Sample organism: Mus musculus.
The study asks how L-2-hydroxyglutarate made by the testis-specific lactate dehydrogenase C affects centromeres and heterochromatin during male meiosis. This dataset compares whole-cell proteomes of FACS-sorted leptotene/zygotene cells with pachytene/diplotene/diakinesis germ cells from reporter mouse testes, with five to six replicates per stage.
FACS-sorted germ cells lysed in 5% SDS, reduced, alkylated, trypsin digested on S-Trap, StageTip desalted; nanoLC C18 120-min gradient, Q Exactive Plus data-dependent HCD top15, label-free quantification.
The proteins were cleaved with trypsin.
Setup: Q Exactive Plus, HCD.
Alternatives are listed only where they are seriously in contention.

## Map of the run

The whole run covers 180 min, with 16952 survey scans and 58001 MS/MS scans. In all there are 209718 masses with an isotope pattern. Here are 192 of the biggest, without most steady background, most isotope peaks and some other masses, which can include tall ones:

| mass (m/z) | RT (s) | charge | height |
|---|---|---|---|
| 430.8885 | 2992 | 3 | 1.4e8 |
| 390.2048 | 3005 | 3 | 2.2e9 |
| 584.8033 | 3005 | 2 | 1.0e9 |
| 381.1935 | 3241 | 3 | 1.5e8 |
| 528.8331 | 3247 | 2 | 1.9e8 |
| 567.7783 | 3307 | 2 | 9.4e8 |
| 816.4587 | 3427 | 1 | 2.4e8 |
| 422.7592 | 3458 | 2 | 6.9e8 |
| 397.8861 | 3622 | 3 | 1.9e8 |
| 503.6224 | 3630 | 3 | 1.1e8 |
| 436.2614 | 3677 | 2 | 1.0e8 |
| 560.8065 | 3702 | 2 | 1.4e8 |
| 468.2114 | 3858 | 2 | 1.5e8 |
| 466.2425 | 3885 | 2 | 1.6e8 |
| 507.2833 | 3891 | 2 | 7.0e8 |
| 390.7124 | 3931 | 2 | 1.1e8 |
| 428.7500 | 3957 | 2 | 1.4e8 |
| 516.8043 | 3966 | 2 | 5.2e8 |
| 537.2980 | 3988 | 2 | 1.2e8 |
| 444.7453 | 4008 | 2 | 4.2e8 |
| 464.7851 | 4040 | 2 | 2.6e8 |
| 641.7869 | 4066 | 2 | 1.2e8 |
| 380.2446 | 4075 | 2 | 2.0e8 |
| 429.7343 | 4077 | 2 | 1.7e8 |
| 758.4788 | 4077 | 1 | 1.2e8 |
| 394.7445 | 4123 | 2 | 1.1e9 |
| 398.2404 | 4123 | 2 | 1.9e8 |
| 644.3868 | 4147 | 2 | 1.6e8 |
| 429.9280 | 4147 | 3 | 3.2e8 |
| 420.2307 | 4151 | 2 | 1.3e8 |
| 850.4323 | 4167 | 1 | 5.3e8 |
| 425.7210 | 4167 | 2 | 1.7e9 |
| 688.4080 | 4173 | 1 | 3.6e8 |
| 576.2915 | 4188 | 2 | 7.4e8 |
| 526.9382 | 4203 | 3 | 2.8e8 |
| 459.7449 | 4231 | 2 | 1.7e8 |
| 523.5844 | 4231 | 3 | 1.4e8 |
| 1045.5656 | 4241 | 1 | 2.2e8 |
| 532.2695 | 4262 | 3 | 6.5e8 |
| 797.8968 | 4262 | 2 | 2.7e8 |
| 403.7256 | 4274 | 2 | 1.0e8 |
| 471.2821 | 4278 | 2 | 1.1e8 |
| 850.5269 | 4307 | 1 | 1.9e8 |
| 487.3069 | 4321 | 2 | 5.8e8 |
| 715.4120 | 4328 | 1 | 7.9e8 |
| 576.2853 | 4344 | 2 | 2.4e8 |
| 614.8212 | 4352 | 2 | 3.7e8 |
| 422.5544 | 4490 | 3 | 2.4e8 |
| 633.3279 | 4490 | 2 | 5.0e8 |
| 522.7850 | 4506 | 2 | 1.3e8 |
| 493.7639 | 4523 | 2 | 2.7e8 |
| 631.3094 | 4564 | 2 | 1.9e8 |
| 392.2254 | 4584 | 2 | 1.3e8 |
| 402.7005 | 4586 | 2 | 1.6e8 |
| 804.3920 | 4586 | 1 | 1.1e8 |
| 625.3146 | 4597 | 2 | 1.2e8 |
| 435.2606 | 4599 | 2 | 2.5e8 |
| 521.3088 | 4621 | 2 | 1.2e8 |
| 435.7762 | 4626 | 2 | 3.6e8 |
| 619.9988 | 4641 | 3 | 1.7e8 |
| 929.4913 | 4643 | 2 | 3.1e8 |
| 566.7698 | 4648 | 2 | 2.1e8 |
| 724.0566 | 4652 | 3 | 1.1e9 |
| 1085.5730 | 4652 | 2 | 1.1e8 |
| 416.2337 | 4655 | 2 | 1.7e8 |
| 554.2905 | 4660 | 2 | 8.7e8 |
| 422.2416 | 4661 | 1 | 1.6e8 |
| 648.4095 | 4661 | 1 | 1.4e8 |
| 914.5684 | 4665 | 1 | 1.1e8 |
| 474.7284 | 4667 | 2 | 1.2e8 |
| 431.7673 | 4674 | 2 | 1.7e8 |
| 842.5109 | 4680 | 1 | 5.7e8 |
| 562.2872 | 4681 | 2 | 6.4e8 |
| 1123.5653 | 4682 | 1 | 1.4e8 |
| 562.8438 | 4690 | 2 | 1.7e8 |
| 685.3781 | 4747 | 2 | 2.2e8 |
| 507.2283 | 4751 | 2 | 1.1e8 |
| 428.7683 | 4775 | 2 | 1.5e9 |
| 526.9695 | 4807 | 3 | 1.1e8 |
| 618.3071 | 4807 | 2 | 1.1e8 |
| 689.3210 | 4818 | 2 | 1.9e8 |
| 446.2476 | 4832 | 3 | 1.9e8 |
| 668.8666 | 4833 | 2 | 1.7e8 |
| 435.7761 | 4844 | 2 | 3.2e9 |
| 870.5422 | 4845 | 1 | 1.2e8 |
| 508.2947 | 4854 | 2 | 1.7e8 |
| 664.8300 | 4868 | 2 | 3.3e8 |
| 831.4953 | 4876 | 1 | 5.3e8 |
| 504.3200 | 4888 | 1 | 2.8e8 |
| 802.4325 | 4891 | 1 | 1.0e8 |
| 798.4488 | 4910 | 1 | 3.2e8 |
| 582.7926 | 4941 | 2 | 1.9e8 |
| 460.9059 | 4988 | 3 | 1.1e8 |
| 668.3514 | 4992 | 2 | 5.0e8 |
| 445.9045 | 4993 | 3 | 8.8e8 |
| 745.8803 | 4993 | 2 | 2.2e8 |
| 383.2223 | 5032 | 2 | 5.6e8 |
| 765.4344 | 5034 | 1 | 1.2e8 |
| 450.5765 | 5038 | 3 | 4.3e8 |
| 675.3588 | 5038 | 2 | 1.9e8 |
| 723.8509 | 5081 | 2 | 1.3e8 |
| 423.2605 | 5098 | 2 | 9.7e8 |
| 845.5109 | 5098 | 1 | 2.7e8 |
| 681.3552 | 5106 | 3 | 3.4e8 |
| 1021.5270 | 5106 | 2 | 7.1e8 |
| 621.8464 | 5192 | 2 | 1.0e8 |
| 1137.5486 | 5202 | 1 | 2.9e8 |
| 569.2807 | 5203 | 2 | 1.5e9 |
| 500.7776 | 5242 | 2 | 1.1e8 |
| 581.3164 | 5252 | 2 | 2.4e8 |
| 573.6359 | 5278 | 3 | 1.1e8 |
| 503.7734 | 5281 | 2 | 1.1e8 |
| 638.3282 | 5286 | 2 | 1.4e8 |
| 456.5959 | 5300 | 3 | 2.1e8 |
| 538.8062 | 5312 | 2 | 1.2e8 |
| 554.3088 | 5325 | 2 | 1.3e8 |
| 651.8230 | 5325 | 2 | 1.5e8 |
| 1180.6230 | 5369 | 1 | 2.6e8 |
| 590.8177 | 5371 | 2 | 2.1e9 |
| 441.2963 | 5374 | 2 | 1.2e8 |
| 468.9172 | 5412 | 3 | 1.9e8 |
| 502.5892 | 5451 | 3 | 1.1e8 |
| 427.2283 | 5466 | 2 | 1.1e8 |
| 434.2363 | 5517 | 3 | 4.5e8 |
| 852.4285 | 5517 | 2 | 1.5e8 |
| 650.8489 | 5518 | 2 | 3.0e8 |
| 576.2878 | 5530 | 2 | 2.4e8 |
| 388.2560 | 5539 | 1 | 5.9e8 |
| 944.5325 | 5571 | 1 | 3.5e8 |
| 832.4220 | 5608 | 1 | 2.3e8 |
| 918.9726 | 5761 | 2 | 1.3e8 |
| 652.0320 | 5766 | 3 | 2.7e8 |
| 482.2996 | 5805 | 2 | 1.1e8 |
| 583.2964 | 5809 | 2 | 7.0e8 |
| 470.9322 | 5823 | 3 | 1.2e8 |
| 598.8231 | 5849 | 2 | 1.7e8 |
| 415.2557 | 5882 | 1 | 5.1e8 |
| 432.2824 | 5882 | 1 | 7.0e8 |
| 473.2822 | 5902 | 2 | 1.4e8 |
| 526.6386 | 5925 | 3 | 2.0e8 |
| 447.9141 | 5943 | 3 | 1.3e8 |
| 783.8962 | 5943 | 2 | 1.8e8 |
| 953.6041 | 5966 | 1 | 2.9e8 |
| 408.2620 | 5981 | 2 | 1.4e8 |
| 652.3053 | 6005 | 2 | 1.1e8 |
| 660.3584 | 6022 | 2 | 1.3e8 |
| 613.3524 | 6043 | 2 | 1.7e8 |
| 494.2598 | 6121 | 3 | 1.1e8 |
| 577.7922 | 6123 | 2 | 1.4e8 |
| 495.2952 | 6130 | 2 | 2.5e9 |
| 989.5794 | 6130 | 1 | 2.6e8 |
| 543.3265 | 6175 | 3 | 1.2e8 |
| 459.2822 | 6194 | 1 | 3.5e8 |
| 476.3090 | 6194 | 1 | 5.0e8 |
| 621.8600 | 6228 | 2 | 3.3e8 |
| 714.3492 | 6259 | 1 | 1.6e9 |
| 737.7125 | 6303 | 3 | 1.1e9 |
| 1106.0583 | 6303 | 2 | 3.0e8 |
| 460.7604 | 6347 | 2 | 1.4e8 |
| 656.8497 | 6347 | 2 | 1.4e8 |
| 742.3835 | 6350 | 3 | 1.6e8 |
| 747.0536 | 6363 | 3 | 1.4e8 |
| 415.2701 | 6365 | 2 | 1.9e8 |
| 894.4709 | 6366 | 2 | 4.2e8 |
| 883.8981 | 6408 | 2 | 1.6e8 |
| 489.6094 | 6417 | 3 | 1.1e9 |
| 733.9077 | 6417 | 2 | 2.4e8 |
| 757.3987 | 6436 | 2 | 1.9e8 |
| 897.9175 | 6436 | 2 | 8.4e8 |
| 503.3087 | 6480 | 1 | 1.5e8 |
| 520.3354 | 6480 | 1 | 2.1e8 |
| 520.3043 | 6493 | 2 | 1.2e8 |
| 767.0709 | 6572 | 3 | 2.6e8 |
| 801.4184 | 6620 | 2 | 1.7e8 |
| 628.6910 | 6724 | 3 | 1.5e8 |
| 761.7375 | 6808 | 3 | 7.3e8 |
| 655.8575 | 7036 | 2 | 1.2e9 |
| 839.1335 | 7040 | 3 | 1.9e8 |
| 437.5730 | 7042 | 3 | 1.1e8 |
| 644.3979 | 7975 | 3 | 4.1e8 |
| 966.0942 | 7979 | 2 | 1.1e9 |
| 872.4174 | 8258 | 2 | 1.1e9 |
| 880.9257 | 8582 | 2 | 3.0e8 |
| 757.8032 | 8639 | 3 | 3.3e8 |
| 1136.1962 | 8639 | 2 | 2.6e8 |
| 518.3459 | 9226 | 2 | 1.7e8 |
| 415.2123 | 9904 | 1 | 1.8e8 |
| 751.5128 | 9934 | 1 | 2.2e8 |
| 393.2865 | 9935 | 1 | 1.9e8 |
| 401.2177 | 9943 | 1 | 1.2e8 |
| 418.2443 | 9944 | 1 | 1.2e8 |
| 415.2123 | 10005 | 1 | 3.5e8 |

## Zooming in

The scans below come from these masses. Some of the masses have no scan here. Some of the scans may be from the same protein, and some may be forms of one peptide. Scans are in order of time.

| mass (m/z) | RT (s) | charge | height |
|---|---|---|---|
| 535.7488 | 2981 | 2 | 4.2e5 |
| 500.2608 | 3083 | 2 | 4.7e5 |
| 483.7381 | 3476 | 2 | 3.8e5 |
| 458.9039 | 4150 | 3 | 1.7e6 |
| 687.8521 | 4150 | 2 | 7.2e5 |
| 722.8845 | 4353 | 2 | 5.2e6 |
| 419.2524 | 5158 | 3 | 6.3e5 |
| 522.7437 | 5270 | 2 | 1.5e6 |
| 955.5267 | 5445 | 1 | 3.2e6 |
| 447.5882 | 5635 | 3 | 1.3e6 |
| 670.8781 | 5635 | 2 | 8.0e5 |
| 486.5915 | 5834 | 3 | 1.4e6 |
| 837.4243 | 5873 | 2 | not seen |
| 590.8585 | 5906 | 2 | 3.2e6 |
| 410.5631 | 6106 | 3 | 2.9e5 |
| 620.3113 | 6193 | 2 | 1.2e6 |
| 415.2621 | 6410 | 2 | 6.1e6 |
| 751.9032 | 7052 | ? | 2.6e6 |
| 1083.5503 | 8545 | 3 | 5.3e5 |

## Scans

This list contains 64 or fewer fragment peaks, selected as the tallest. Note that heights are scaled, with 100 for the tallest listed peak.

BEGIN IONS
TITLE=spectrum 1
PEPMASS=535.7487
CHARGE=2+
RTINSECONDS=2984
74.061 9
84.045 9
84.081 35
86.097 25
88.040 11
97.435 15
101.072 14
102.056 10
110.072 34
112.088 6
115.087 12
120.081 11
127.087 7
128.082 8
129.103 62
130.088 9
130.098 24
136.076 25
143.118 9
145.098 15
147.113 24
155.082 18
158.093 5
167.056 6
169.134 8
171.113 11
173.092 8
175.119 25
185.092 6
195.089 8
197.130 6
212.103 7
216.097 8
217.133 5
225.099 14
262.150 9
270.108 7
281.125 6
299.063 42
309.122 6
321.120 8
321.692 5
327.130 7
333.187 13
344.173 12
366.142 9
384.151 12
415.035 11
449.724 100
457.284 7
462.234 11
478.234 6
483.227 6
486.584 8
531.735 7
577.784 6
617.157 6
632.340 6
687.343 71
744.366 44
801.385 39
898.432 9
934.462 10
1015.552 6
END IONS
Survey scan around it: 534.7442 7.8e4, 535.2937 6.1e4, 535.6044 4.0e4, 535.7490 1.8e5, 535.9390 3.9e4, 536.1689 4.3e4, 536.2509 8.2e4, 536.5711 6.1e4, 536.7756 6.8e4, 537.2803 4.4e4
What it could be:
#1 DGPGGPQEASR 99%
Identified fragments: y9++ = 449.72 | y6 = 687.34 | y7 = 744.37 | y8 = 801.39 | y1 = 175.12 | Q immonium = 101.07 | y3 = 333.19 | y6++ = 344.17 | b5 = 384.15 | y4 = 462.23 | a1 = 88.04 | E immonium = 102.06 | y2 = 262.15 | y9 = 898.43 | b5-H2O = 366.14 | E-H2O immonium = 84.05 | int(GPG) = 212.10 | b4 = 327.13 | b3 = 270.11 | b4-H2O = 309.12 | y10++ = 478.23 | R-NH3 immonium = 112.09 | y1-NH3 = 158.09

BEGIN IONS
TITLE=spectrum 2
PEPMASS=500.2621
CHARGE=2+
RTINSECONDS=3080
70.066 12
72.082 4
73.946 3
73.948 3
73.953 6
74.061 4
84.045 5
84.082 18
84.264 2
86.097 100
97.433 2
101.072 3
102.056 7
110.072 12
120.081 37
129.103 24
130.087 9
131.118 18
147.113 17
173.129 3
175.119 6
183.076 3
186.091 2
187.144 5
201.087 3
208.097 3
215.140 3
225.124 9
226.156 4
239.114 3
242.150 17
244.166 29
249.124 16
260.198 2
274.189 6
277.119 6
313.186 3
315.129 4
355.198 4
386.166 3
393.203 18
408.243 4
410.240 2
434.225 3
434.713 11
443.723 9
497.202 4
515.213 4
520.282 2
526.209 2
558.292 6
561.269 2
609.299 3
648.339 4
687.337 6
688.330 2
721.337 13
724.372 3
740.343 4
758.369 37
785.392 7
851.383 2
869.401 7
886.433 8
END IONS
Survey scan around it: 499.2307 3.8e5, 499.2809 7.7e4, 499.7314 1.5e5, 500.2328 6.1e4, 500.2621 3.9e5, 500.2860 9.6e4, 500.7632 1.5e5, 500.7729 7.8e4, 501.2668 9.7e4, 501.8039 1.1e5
What it could be:
#1 IQAENAEPK 99%
Identified fragments: L/I immonium = 86.10 | y7 = 758.37 | y2 = 244.17 | y1-H2O = 129.10 | K-NH3 immonium = 84.08 | y1 = 147.11 | b2 = 242.15 | P immonium = 70.07 | y8-H2O++ = 434.71 | b2-NH3 = 225.12 | y8++ = 443.72 | y1-NH3 = 130.09 | y8 = 886.43 | y8-NH3 = 869.40 | E immonium = 102.06 | y6 = 687.34 | y5 = 558.29 | E-H2O immonium = 84.05 | y2-H2O = 226.16 | int(AEN) = 315.13 | y3-H2O = 355.20 | y7-H2O = 740.34 | int(AENA) = 386.17 | b6-H2O = 609.30 | b3 = 313.19 | int(AE) = 201.09 | int(AE-H2O) = 183.08 | Q immonium = 101.07

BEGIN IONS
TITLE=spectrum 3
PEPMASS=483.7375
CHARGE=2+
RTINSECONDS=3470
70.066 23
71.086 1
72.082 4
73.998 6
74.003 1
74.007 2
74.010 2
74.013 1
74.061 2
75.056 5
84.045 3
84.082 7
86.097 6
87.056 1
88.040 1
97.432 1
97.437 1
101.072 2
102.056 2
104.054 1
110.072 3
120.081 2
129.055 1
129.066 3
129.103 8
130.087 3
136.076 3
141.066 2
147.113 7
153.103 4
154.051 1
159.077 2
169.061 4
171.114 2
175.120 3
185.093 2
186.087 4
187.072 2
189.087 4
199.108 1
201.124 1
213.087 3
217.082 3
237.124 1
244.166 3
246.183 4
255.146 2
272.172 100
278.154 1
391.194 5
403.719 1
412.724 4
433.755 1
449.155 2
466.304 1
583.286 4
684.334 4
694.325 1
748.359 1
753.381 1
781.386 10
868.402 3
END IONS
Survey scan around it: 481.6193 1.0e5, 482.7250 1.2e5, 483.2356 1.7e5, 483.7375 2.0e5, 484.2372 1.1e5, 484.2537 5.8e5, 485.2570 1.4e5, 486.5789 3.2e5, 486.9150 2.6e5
What it could be:
#1 GQPTSSFSR 95%
Identified fragments: P immonium = 70.07 | y7 = 781.39 | y7++ = 391.19 | b2-NH3 = 169.06 | b2 = 186.09 | y5 = 583.29 | y6 = 684.33 | y1 = 175.12 | Q-NH3 immonium = 84.05 | T immonium = 74.06 | a3 = 255.15 | F immonium = 120.08 | Q immonium = 101.07

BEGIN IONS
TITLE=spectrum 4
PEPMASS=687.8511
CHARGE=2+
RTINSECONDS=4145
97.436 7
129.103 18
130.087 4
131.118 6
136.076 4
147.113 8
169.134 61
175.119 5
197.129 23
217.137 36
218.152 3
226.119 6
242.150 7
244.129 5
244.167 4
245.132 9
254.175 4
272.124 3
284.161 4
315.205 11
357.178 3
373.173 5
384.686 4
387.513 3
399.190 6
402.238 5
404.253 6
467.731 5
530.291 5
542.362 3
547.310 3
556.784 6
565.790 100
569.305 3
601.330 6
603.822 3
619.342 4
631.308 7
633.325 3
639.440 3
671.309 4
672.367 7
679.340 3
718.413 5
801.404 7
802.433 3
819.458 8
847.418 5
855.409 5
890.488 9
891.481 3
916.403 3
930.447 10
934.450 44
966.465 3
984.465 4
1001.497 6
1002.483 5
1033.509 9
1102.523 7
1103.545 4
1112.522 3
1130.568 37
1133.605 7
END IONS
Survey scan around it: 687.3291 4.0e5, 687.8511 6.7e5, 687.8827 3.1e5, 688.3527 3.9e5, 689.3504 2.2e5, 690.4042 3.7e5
What it could be:
#1 LMPVSDVNDKEK 99%
Identified fragments: y10++ = 565.79 | int(PV-CO) = 169.13 | y8 = 934.45 | y10 = 1130.57 | a2 = 217.14 | int(PV) = 197.13 | y1-H2O = 129.10 | b2 = 245.13 | y9 = 1033.51 | y1 = 147.11 | y11++ = 631.31 | y3 = 404.25 | int(PVSD) = 399.19 | y10-H2O++ = 556.78 | y8++ = 467.73 | y7 = 847.42 | int(DK) = 244.13 | int(PVS) = 284.16 | y1-NH3 = 130.09 | y5 = 633.33 | prec-NH3++ = 679.34
Probable second peptide in the scan: GDVTAEEAAGASPAK, charge 2, m/z 687.33; its peaks: y2 = 218.15 | b3 = 272.12 | y3 = 315.21 | b4 = 373.17 | y4 = 402.24 | y6 = 530.29 | y7 = 601.33 | y8 = 672.37 | y11 = 1001.50

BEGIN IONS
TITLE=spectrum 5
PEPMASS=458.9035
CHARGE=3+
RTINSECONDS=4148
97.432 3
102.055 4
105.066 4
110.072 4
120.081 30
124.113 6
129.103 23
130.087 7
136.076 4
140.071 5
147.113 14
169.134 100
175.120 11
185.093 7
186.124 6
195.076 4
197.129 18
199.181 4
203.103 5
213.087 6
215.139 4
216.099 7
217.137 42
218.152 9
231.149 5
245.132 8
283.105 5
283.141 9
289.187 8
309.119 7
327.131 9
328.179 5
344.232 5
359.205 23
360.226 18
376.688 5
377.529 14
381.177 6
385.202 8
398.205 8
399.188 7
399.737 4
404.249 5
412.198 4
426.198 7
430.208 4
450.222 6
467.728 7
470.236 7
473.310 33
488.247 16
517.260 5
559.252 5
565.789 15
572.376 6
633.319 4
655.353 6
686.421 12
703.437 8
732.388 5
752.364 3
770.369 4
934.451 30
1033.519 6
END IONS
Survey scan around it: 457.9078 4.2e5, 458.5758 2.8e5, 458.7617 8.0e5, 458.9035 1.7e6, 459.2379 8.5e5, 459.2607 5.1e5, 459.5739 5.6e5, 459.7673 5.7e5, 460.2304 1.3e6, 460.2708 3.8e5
Same neutral mass as scan 4, at another charge and at about the same time. Shared peaks include scan 4's b2, y1, y3, y5, y8, y8++, y9 and y10++.
What it could be:
#1 LMPVSDVNDKEK 99%
Identified fragments: a2 = 217.14 | y8 = 934.45 | y1-H2O = 129.10 | y10++ = 565.79 | y10+++ = 377.53 | y1 = 147.11 | b2 = 245.13 | int(PVSD) = 399.19 | y1-NH3 = 130.09 | y8++ = 467.73 | y9 = 1033.52 | y9++ = 517.26 | y3 = 404.25 | y6 = 732.39 | E immonium = 102.06 | y5 = 633.32
Probable second peptide in the scan: ETNVLAAAK, charge 2, m/z 458.76; its peaks: y3 = 289.19 | y4 = 360.23 | y5 = 473.31 | y6 = 572.38 | y7 = 686.42

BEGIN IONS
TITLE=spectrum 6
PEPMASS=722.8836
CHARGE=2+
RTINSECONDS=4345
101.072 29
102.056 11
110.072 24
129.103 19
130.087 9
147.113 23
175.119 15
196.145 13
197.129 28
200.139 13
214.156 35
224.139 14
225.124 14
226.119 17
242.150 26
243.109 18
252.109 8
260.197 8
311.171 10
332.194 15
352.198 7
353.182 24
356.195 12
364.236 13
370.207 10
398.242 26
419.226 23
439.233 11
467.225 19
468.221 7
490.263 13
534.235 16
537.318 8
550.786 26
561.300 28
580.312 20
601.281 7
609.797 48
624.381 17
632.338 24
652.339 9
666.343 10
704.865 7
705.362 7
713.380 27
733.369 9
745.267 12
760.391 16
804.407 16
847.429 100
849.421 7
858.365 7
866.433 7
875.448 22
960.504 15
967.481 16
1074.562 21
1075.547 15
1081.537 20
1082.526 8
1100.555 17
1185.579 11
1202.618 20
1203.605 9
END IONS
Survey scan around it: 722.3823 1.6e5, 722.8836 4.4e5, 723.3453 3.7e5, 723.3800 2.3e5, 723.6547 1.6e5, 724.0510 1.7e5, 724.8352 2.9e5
What it could be:
#1 ILHNSLDDSFKR 98%
Identified fragments: y10++ = 609.80 | H immonium = 110.07 | y9 = 1081.54 | y8 = 967.48 | y1 = 175.12 | b3 = 364.24 | y11++ = 666.34 | y5 = 652.34 | y4 = 537.32 | y10-NH3++ = 601.28
Probable second peptide in the scan: QLQNISQAAASGGAK, charge 2, m/z 722.38; its peaks: y1 = 147.11 | b2 = 242.15 | y4 = 332.19 | b3 = 370.21 | y5 = 419.23 | y6 = 490.26 | y7 = 561.30 | y8 = 632.34 | y10 = 847.43 | y12 = 1074.56 | y13 = 1202.62

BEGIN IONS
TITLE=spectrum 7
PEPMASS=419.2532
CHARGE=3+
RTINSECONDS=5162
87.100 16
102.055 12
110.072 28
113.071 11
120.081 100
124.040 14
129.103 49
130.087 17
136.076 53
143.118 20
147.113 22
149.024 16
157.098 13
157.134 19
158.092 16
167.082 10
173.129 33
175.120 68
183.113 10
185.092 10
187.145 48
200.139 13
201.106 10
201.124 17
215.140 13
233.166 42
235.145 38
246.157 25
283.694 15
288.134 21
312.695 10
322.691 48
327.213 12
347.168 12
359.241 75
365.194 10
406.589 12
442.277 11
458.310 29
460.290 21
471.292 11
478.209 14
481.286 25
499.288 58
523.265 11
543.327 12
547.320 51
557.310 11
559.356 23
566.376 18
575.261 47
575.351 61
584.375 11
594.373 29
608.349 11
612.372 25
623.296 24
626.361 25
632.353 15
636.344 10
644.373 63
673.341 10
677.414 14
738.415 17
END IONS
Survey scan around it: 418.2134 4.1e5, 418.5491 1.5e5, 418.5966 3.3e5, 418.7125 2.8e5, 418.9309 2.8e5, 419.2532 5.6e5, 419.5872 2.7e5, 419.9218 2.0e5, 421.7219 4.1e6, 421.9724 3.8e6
What it could be:
#1 KEGLALPSTLAR 99%
Identified fragments: y3 = 359.24 | y1 = 175.12 | y6 = 644.37 | b5 = 499.29 | y5 = 547.32 | y6++ = 322.69 | y6-H2O = 626.36 | y2 = 246.16 | b6 = 612.37 | y4 = 460.29 | y1-NH3 = 158.09 | E immonium = 102.06 | y9++ = 471.29 | y4-H2O = 442.28 | a6 = 584.38
Probable second peptide in the scan: GIRPGLTTVLAR, charge 3, m/z 418.60; its peaks: b3 = 327.21 | y4 = 458.31 | b5 = 481.29 | y5 = 559.36 | b6 = 594.37

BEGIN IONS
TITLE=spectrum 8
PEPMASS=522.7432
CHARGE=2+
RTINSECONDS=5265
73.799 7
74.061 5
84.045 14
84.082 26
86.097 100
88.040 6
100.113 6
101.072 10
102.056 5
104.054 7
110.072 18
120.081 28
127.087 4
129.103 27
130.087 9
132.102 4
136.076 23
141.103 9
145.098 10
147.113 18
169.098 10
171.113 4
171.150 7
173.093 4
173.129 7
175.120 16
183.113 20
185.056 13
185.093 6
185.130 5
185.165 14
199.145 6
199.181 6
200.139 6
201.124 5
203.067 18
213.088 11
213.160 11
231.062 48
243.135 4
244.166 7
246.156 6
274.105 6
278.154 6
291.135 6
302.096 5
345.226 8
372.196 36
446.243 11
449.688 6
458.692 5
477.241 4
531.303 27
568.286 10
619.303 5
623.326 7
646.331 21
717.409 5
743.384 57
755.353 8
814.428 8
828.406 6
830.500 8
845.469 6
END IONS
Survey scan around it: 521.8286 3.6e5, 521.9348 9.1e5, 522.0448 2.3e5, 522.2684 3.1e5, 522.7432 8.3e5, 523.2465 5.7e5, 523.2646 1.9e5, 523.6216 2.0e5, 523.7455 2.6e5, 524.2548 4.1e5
What it could be:
#1 DDAPDWVAR 99%
Identified fragments: y6 = 743.38 | b2 = 231.06 | y6++ = 372.20 | y4 = 531.30 | y5 = 646.33 | a2 = 203.07 | y1 = 175.12 | y3 = 345.23 | y7 = 814.43 | a1 = 88.04 | a3 = 274.11 | y2 = 246.16 | b3 = 302.10

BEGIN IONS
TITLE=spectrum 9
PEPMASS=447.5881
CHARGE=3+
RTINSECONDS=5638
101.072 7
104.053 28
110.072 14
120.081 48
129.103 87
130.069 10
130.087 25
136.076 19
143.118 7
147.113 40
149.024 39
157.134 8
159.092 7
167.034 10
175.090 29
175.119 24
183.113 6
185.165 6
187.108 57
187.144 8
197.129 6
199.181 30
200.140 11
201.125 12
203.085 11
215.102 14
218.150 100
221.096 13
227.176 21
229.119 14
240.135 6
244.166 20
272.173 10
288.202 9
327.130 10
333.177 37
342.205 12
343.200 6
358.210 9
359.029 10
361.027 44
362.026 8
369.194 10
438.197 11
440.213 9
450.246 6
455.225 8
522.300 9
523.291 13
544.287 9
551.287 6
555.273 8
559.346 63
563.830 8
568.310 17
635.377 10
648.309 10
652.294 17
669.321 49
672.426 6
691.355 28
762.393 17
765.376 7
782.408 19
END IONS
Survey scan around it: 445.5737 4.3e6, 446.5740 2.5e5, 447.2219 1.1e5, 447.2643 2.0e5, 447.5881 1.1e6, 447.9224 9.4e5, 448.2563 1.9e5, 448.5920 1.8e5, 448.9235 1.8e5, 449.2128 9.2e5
What it could be:
#1 DVKPDNLLLDAK 99%
Identified fragments: y2 = 218.15 | y1-H2O = 129.10 | y5 = 559.35 | a2 = 187.11 | b6 = 669.32 | y1 = 147.11 | y3 = 333.18 | y1-NH3 = 130.09 | b7 = 782.41 | b6-NH3 = 652.29 | b2 = 215.10 | y2-NH3 = 201.13 | int(LLD) = 342.21 | y2-H2O = 200.14 | int(PDN) = 327.13 | int(PDNL) = 440.21 | b5 = 555.27 | int(KPDN) = 455.23 | y10++ = 563.83 | b7-NH3 = 765.38 | y6 = 672.43 | b3 = 343.20

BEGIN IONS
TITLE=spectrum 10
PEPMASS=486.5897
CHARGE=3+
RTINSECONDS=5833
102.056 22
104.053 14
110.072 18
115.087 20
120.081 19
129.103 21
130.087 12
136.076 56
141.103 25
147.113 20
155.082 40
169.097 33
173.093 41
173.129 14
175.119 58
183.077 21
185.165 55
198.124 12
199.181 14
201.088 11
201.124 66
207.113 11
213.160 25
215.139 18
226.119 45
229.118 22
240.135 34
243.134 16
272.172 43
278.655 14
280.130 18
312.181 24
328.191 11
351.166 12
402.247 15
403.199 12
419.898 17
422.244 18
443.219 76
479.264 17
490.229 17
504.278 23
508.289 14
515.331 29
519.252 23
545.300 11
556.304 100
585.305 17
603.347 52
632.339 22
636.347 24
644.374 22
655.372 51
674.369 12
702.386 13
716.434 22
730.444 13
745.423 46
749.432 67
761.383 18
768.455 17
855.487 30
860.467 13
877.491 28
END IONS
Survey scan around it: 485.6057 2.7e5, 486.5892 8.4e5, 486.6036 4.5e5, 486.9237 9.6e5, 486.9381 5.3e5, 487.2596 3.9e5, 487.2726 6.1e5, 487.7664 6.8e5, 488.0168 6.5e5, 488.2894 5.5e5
What it could be:
#1 EAPAAYSLVIMHR 90%
Identified fragments: y4 = 556.30 | y3 = 443.22 | y1 = 175.12 | Y immonium = 136.08 | y5 = 655.37 | a2 = 173.09 | int(APA) = 240.14 | y7 = 855.49 | y2 = 312.18 | a1 = 102.06 | b2-H2O = 183.08 | H immonium = 110.07 | b3-H2O = 280.13 | int(PAAYS) = 490.23 | y6 = 768.46 | y11+++ = 419.90 | y4++ = 278.66 | M immonium = 104.05 | b4-H2O = 351.17 | int(PAAY) = 403.20 | b2 = 201.09 | y9++ = 545.30 | y5++ = 328.19

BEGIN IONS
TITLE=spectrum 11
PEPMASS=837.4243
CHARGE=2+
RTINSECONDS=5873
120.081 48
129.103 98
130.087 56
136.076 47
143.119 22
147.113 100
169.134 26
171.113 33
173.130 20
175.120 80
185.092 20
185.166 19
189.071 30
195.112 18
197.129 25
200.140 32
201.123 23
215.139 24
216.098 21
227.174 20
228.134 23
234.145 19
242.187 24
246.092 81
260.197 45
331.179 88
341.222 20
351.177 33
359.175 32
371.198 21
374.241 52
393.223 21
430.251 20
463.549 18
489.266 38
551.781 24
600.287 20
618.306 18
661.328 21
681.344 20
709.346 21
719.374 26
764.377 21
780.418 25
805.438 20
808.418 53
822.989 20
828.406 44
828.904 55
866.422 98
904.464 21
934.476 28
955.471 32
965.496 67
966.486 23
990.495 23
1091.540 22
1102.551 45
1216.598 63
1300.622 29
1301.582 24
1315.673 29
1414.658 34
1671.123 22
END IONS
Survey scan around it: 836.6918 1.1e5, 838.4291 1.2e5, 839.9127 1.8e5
What it could be:
#1 GMGLVNHVFTEDNLK 99%
Identified fragments: y1 = 147.11 | y1-H2O = 129.10 | y7 = 866.42 | a4 = 331.18 | b3 = 246.09 | y8 = 965.50 | y10 = 1216.60 | y1-NH3 = 130.09 | prec-NH3++ = 828.90 | b8 = 808.42 | y3 = 374.24 | F immonium = 120.08 | y9 = 1102.55 | y2 = 260.20 | prec-H2O++ = 828.41 | y4 = 489.27 | b13 = 1414.66 | int(VNH) = 351.18 | int(GL) = 171.11 | int(NL-CO) = 200.14 | b9 = 955.47 | b4 = 359.18 | b2 = 189.07 | b12 = 1300.62 | y11 = 1315.67 | a8 = 780.42 | y2-H2O = 242.19 | y9++ = 551.78 | int(NL) = 228.13 | int(GL-CO) = 143.12 | b14++ = 764.38 | b7 = 709.35 | y5-H2O = 600.29 | y5 = 618.31

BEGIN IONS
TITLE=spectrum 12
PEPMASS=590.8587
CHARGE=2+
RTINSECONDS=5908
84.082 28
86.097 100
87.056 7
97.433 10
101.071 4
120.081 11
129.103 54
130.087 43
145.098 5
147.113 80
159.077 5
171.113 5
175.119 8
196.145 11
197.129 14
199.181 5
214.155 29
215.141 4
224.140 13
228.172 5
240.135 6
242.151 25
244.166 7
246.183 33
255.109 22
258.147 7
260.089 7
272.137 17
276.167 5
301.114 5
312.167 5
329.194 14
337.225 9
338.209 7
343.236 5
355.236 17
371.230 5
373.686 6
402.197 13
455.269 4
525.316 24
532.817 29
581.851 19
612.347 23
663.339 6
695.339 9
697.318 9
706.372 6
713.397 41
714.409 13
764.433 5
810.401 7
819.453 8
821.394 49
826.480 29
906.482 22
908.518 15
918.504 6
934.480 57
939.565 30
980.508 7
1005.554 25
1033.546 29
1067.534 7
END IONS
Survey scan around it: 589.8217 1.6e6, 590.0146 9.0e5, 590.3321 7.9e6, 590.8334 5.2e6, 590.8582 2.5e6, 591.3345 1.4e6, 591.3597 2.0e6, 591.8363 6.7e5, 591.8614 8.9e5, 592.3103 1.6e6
What it could be:
#1 QLLLTSPVPGR 99%
Identified fragments: L/I immonium = 86.10 | y7 = 713.40 | y9 = 939.57 | y8 = 826.48 | a2 = 214.16 | b2 = 242.15 | y5 = 525.32 | y6 = 612.35 | prec-H2O++ = 581.85 | b3 = 355.24 | y3 = 329.19 | b2-H2O = 224.14 | b3-H2O = 337.23 | y1 = 175.12 | b3-NH3 = 338.21 | y3-NH3 = 312.17 | a1 = 101.07

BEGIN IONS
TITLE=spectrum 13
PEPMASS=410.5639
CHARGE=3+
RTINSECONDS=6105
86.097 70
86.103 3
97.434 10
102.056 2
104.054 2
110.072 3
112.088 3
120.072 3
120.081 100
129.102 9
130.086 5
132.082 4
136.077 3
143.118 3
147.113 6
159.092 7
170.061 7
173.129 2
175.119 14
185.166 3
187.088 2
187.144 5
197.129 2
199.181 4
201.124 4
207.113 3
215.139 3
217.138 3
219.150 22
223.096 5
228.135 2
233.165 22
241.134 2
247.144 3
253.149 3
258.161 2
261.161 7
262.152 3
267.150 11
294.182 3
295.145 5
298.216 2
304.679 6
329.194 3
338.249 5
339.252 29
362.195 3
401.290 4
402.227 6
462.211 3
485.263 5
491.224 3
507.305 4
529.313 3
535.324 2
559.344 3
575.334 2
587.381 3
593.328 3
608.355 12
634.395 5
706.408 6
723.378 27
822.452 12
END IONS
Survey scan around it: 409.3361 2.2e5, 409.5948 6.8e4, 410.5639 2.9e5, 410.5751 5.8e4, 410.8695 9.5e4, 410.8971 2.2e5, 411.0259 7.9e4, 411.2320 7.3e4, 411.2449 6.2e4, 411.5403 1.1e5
What it could be:
#1 LFFVDTGFKR 99%
Identified fragments: F immonium = 120.08 | L/I immonium = 86.10 | b6 = 723.38 | a2 = 233.17 | int(FV-CO) = 219.15 | y1 = 175.12 | y7 = 822.45 | y5 = 608.36 | int(FF-CO) = 267.15 | b2 = 261.16 | y5++ = 304.68 | int(FF) = 295.15 | y8++ = 485.26 | b4 = 507.31 | y6++ = 362.20 | int(FV) = 247.14 | R-NH3 immonium = 112.09

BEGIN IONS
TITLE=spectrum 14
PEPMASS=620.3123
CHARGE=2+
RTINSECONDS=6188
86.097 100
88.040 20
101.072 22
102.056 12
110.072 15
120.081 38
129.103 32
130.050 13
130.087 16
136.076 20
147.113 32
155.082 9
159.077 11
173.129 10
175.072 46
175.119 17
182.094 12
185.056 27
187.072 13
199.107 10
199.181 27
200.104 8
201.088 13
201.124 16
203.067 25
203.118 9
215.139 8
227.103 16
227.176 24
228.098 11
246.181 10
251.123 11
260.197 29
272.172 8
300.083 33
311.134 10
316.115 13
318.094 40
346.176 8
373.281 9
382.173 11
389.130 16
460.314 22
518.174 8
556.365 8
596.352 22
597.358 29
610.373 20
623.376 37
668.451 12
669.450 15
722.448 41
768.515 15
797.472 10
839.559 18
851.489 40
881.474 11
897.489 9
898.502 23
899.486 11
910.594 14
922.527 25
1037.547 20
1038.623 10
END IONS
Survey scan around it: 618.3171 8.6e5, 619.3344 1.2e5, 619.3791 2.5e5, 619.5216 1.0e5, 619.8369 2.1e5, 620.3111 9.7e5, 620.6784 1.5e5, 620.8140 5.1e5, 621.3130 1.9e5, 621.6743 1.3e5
What it could be:
#1 DSDAEVYSIIK 99%
Identified fragments: L/I immonium = 86.10 | a2 = 175.07 | y6 = 722.45 | y7 = 851.49 | b3 = 318.09 | y5 = 623.38 | b3-H2O = 300.08 | y1 = 147.11 | y1-H2O = 129.10 | y2 = 260.20 | int(II-CO) = 199.18 | b2-H2O = 185.06 | b2 = 203.07 | y8 = 922.53 | int(II) = 227.18 | y4 = 460.31 | a1 = 88.04 | Y immonium = 136.08 | y9 = 1037.55 | int(SI) = 201.12 | y1-NH3 = 130.09 | b4 = 389.13 | int(DA) = 187.07 | int(AE) = 201.09 | int(DAE) = 316.12 | E immonium = 102.06 | int(DA-CO) = 159.08 | int(SI-CO) = 173.13 | y3 = 373.28 | b5 = 518.17

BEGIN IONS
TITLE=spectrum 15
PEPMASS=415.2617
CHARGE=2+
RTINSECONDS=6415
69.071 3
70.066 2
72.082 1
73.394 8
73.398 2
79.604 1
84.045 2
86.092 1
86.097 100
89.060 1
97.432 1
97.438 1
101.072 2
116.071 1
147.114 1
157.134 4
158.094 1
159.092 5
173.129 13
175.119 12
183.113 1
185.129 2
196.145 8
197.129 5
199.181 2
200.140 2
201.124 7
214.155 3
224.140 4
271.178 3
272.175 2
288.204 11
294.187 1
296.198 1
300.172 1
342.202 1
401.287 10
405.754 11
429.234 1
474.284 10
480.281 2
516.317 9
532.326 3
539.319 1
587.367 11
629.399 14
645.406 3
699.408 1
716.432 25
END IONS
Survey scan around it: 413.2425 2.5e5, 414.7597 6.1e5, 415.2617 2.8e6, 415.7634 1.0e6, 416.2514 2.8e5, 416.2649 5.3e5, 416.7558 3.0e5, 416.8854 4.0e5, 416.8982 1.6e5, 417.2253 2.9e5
What it could be:
#1 ISLDLLR 65%
#2 LSLDILR 30%
I/L variants: identical fragment masses.
Identified fragments (first sequence): L/I immonium = 86.10 | y6 = 716.43 | y5 = 629.40 | a2 = 173.13 | y1 = 175.12 | y2 = 288.20 | y3 = 401.29 | y4 = 516.32 | b2 = 201.12 | y2-NH3 = 271.18 | b2-H2O = 183.11 | int(LDL) = 342.20 | y6-NH3 = 699.41 | y1-NH3 = 158.09 | b3-H2O = 296.20 | b4 = 429.23

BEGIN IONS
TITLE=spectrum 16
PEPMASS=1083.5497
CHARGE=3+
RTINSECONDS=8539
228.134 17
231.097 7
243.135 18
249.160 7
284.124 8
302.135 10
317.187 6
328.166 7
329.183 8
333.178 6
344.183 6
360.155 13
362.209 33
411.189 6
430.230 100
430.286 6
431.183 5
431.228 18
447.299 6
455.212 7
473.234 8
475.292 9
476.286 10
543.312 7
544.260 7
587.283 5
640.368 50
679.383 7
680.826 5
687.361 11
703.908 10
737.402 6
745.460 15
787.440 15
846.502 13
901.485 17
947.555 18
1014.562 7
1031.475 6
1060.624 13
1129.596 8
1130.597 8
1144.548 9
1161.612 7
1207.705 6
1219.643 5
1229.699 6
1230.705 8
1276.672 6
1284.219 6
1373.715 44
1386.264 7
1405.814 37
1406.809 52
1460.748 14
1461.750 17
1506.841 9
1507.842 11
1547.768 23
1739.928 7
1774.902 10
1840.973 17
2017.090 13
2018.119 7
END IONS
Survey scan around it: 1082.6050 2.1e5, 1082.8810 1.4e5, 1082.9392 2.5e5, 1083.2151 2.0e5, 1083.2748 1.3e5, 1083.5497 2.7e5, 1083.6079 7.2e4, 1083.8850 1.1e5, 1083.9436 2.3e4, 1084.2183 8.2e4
What it could be:
#1 LETEASSGQQLNTLNLSSPFDLNFPLPGEK via the M+2 peak 90%
#2 LETEASSGQQLN(deam)TLNLSSPFDLNFPLPGEK via the M+1 peak 5%
Either deamidation, or the instrument picked a heavier isotope.
Identified fragments (first sequence): y4 = 430.23 | y6 = 640.37 | y12 = 1373.72 | y14 = 1547.77 | b2 = 243.14 | y13 M+1 = 1461.75 | y8 = 901.49 | int(LN) = 228.13 | y7 = 787.44 | y13 = 1460.75 | int(PFD) = 360.16 | y12++ = 687.36 | int(TEA) = 302.14 | y16 = 1774.90 | b11 = 1144.55 | y10 M+1 = 1130.60 | y10 = 1129.60 | int(PGE) = 284.12 | int(LNT) = 329.18 | b4-H2O = 455.21 | y5 = 543.31 | y9 = 1014.56 | int(ET) = 231.10 | b5 = 544.26 | y3 = 333.18 | b10 = 1031.48 | b3 = 344.18 | y11 = 1276.67 | int(PFDLN) = 587.28

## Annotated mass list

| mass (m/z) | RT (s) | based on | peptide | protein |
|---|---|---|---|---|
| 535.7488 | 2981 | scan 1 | DGPGGPQEASR | Pak4 |
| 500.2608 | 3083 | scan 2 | IQAENAEPK | Srbd1 |
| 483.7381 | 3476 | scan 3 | GQPTSSFSR | Supt6h |
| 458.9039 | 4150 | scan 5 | LMPVSDVNDKEK | Ppat |
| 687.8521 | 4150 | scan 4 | LMPVSDVNDKEK | Ppat |
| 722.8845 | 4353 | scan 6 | ILHNSLDDSFKR | Srbd1 |
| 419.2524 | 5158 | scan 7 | KEGLALPSTLAR | Rfc3 |
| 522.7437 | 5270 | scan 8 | DDAPDWVAR | Ppat |
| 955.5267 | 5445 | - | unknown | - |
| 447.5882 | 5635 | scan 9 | DVKPDNLLLDAK | Stk38l |
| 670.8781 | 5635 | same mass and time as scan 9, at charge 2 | DVKPDNLLLDAK | Stk38l |
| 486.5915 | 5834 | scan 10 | EAPAAYSLVIMHR | Ppat |
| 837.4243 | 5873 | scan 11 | GMGLVNHVFTEDNLK | Ppat |
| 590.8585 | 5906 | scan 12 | QLLLTSPVPGR | Srbd1 |
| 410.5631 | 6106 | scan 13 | LFFVDTGFKR | Nop53 |
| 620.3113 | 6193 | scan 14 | DSDAEVYSIIK | Shmt1 |
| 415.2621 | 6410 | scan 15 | ISLDLLR (I or L uncertain) | Srbd1 (or a close relative) |
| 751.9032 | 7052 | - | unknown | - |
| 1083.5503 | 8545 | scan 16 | LETEASSGQQLNTLNLSSPFDLNFPLPGEK via the M+2 peak | Mcmbp |

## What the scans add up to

- Scans 2, 6, 12 and 15: 4 peptides of S1 RNA-binding domain-containing protein 1 (Srbd1, Q497V5). These scans cover residues 10-18, 479-490, 522-532 and 974-980 of its 982 residues. 1 of the peptides could also come from a close relative.
- Scans 4, 5, 8, 10 and 11: 4 peptides of Amidophosphoribosyltransferase (Ppat, Q8CIH9). These scans cover residues 66-80, 164-172, 179-191 and 211-222 of its 517 residues.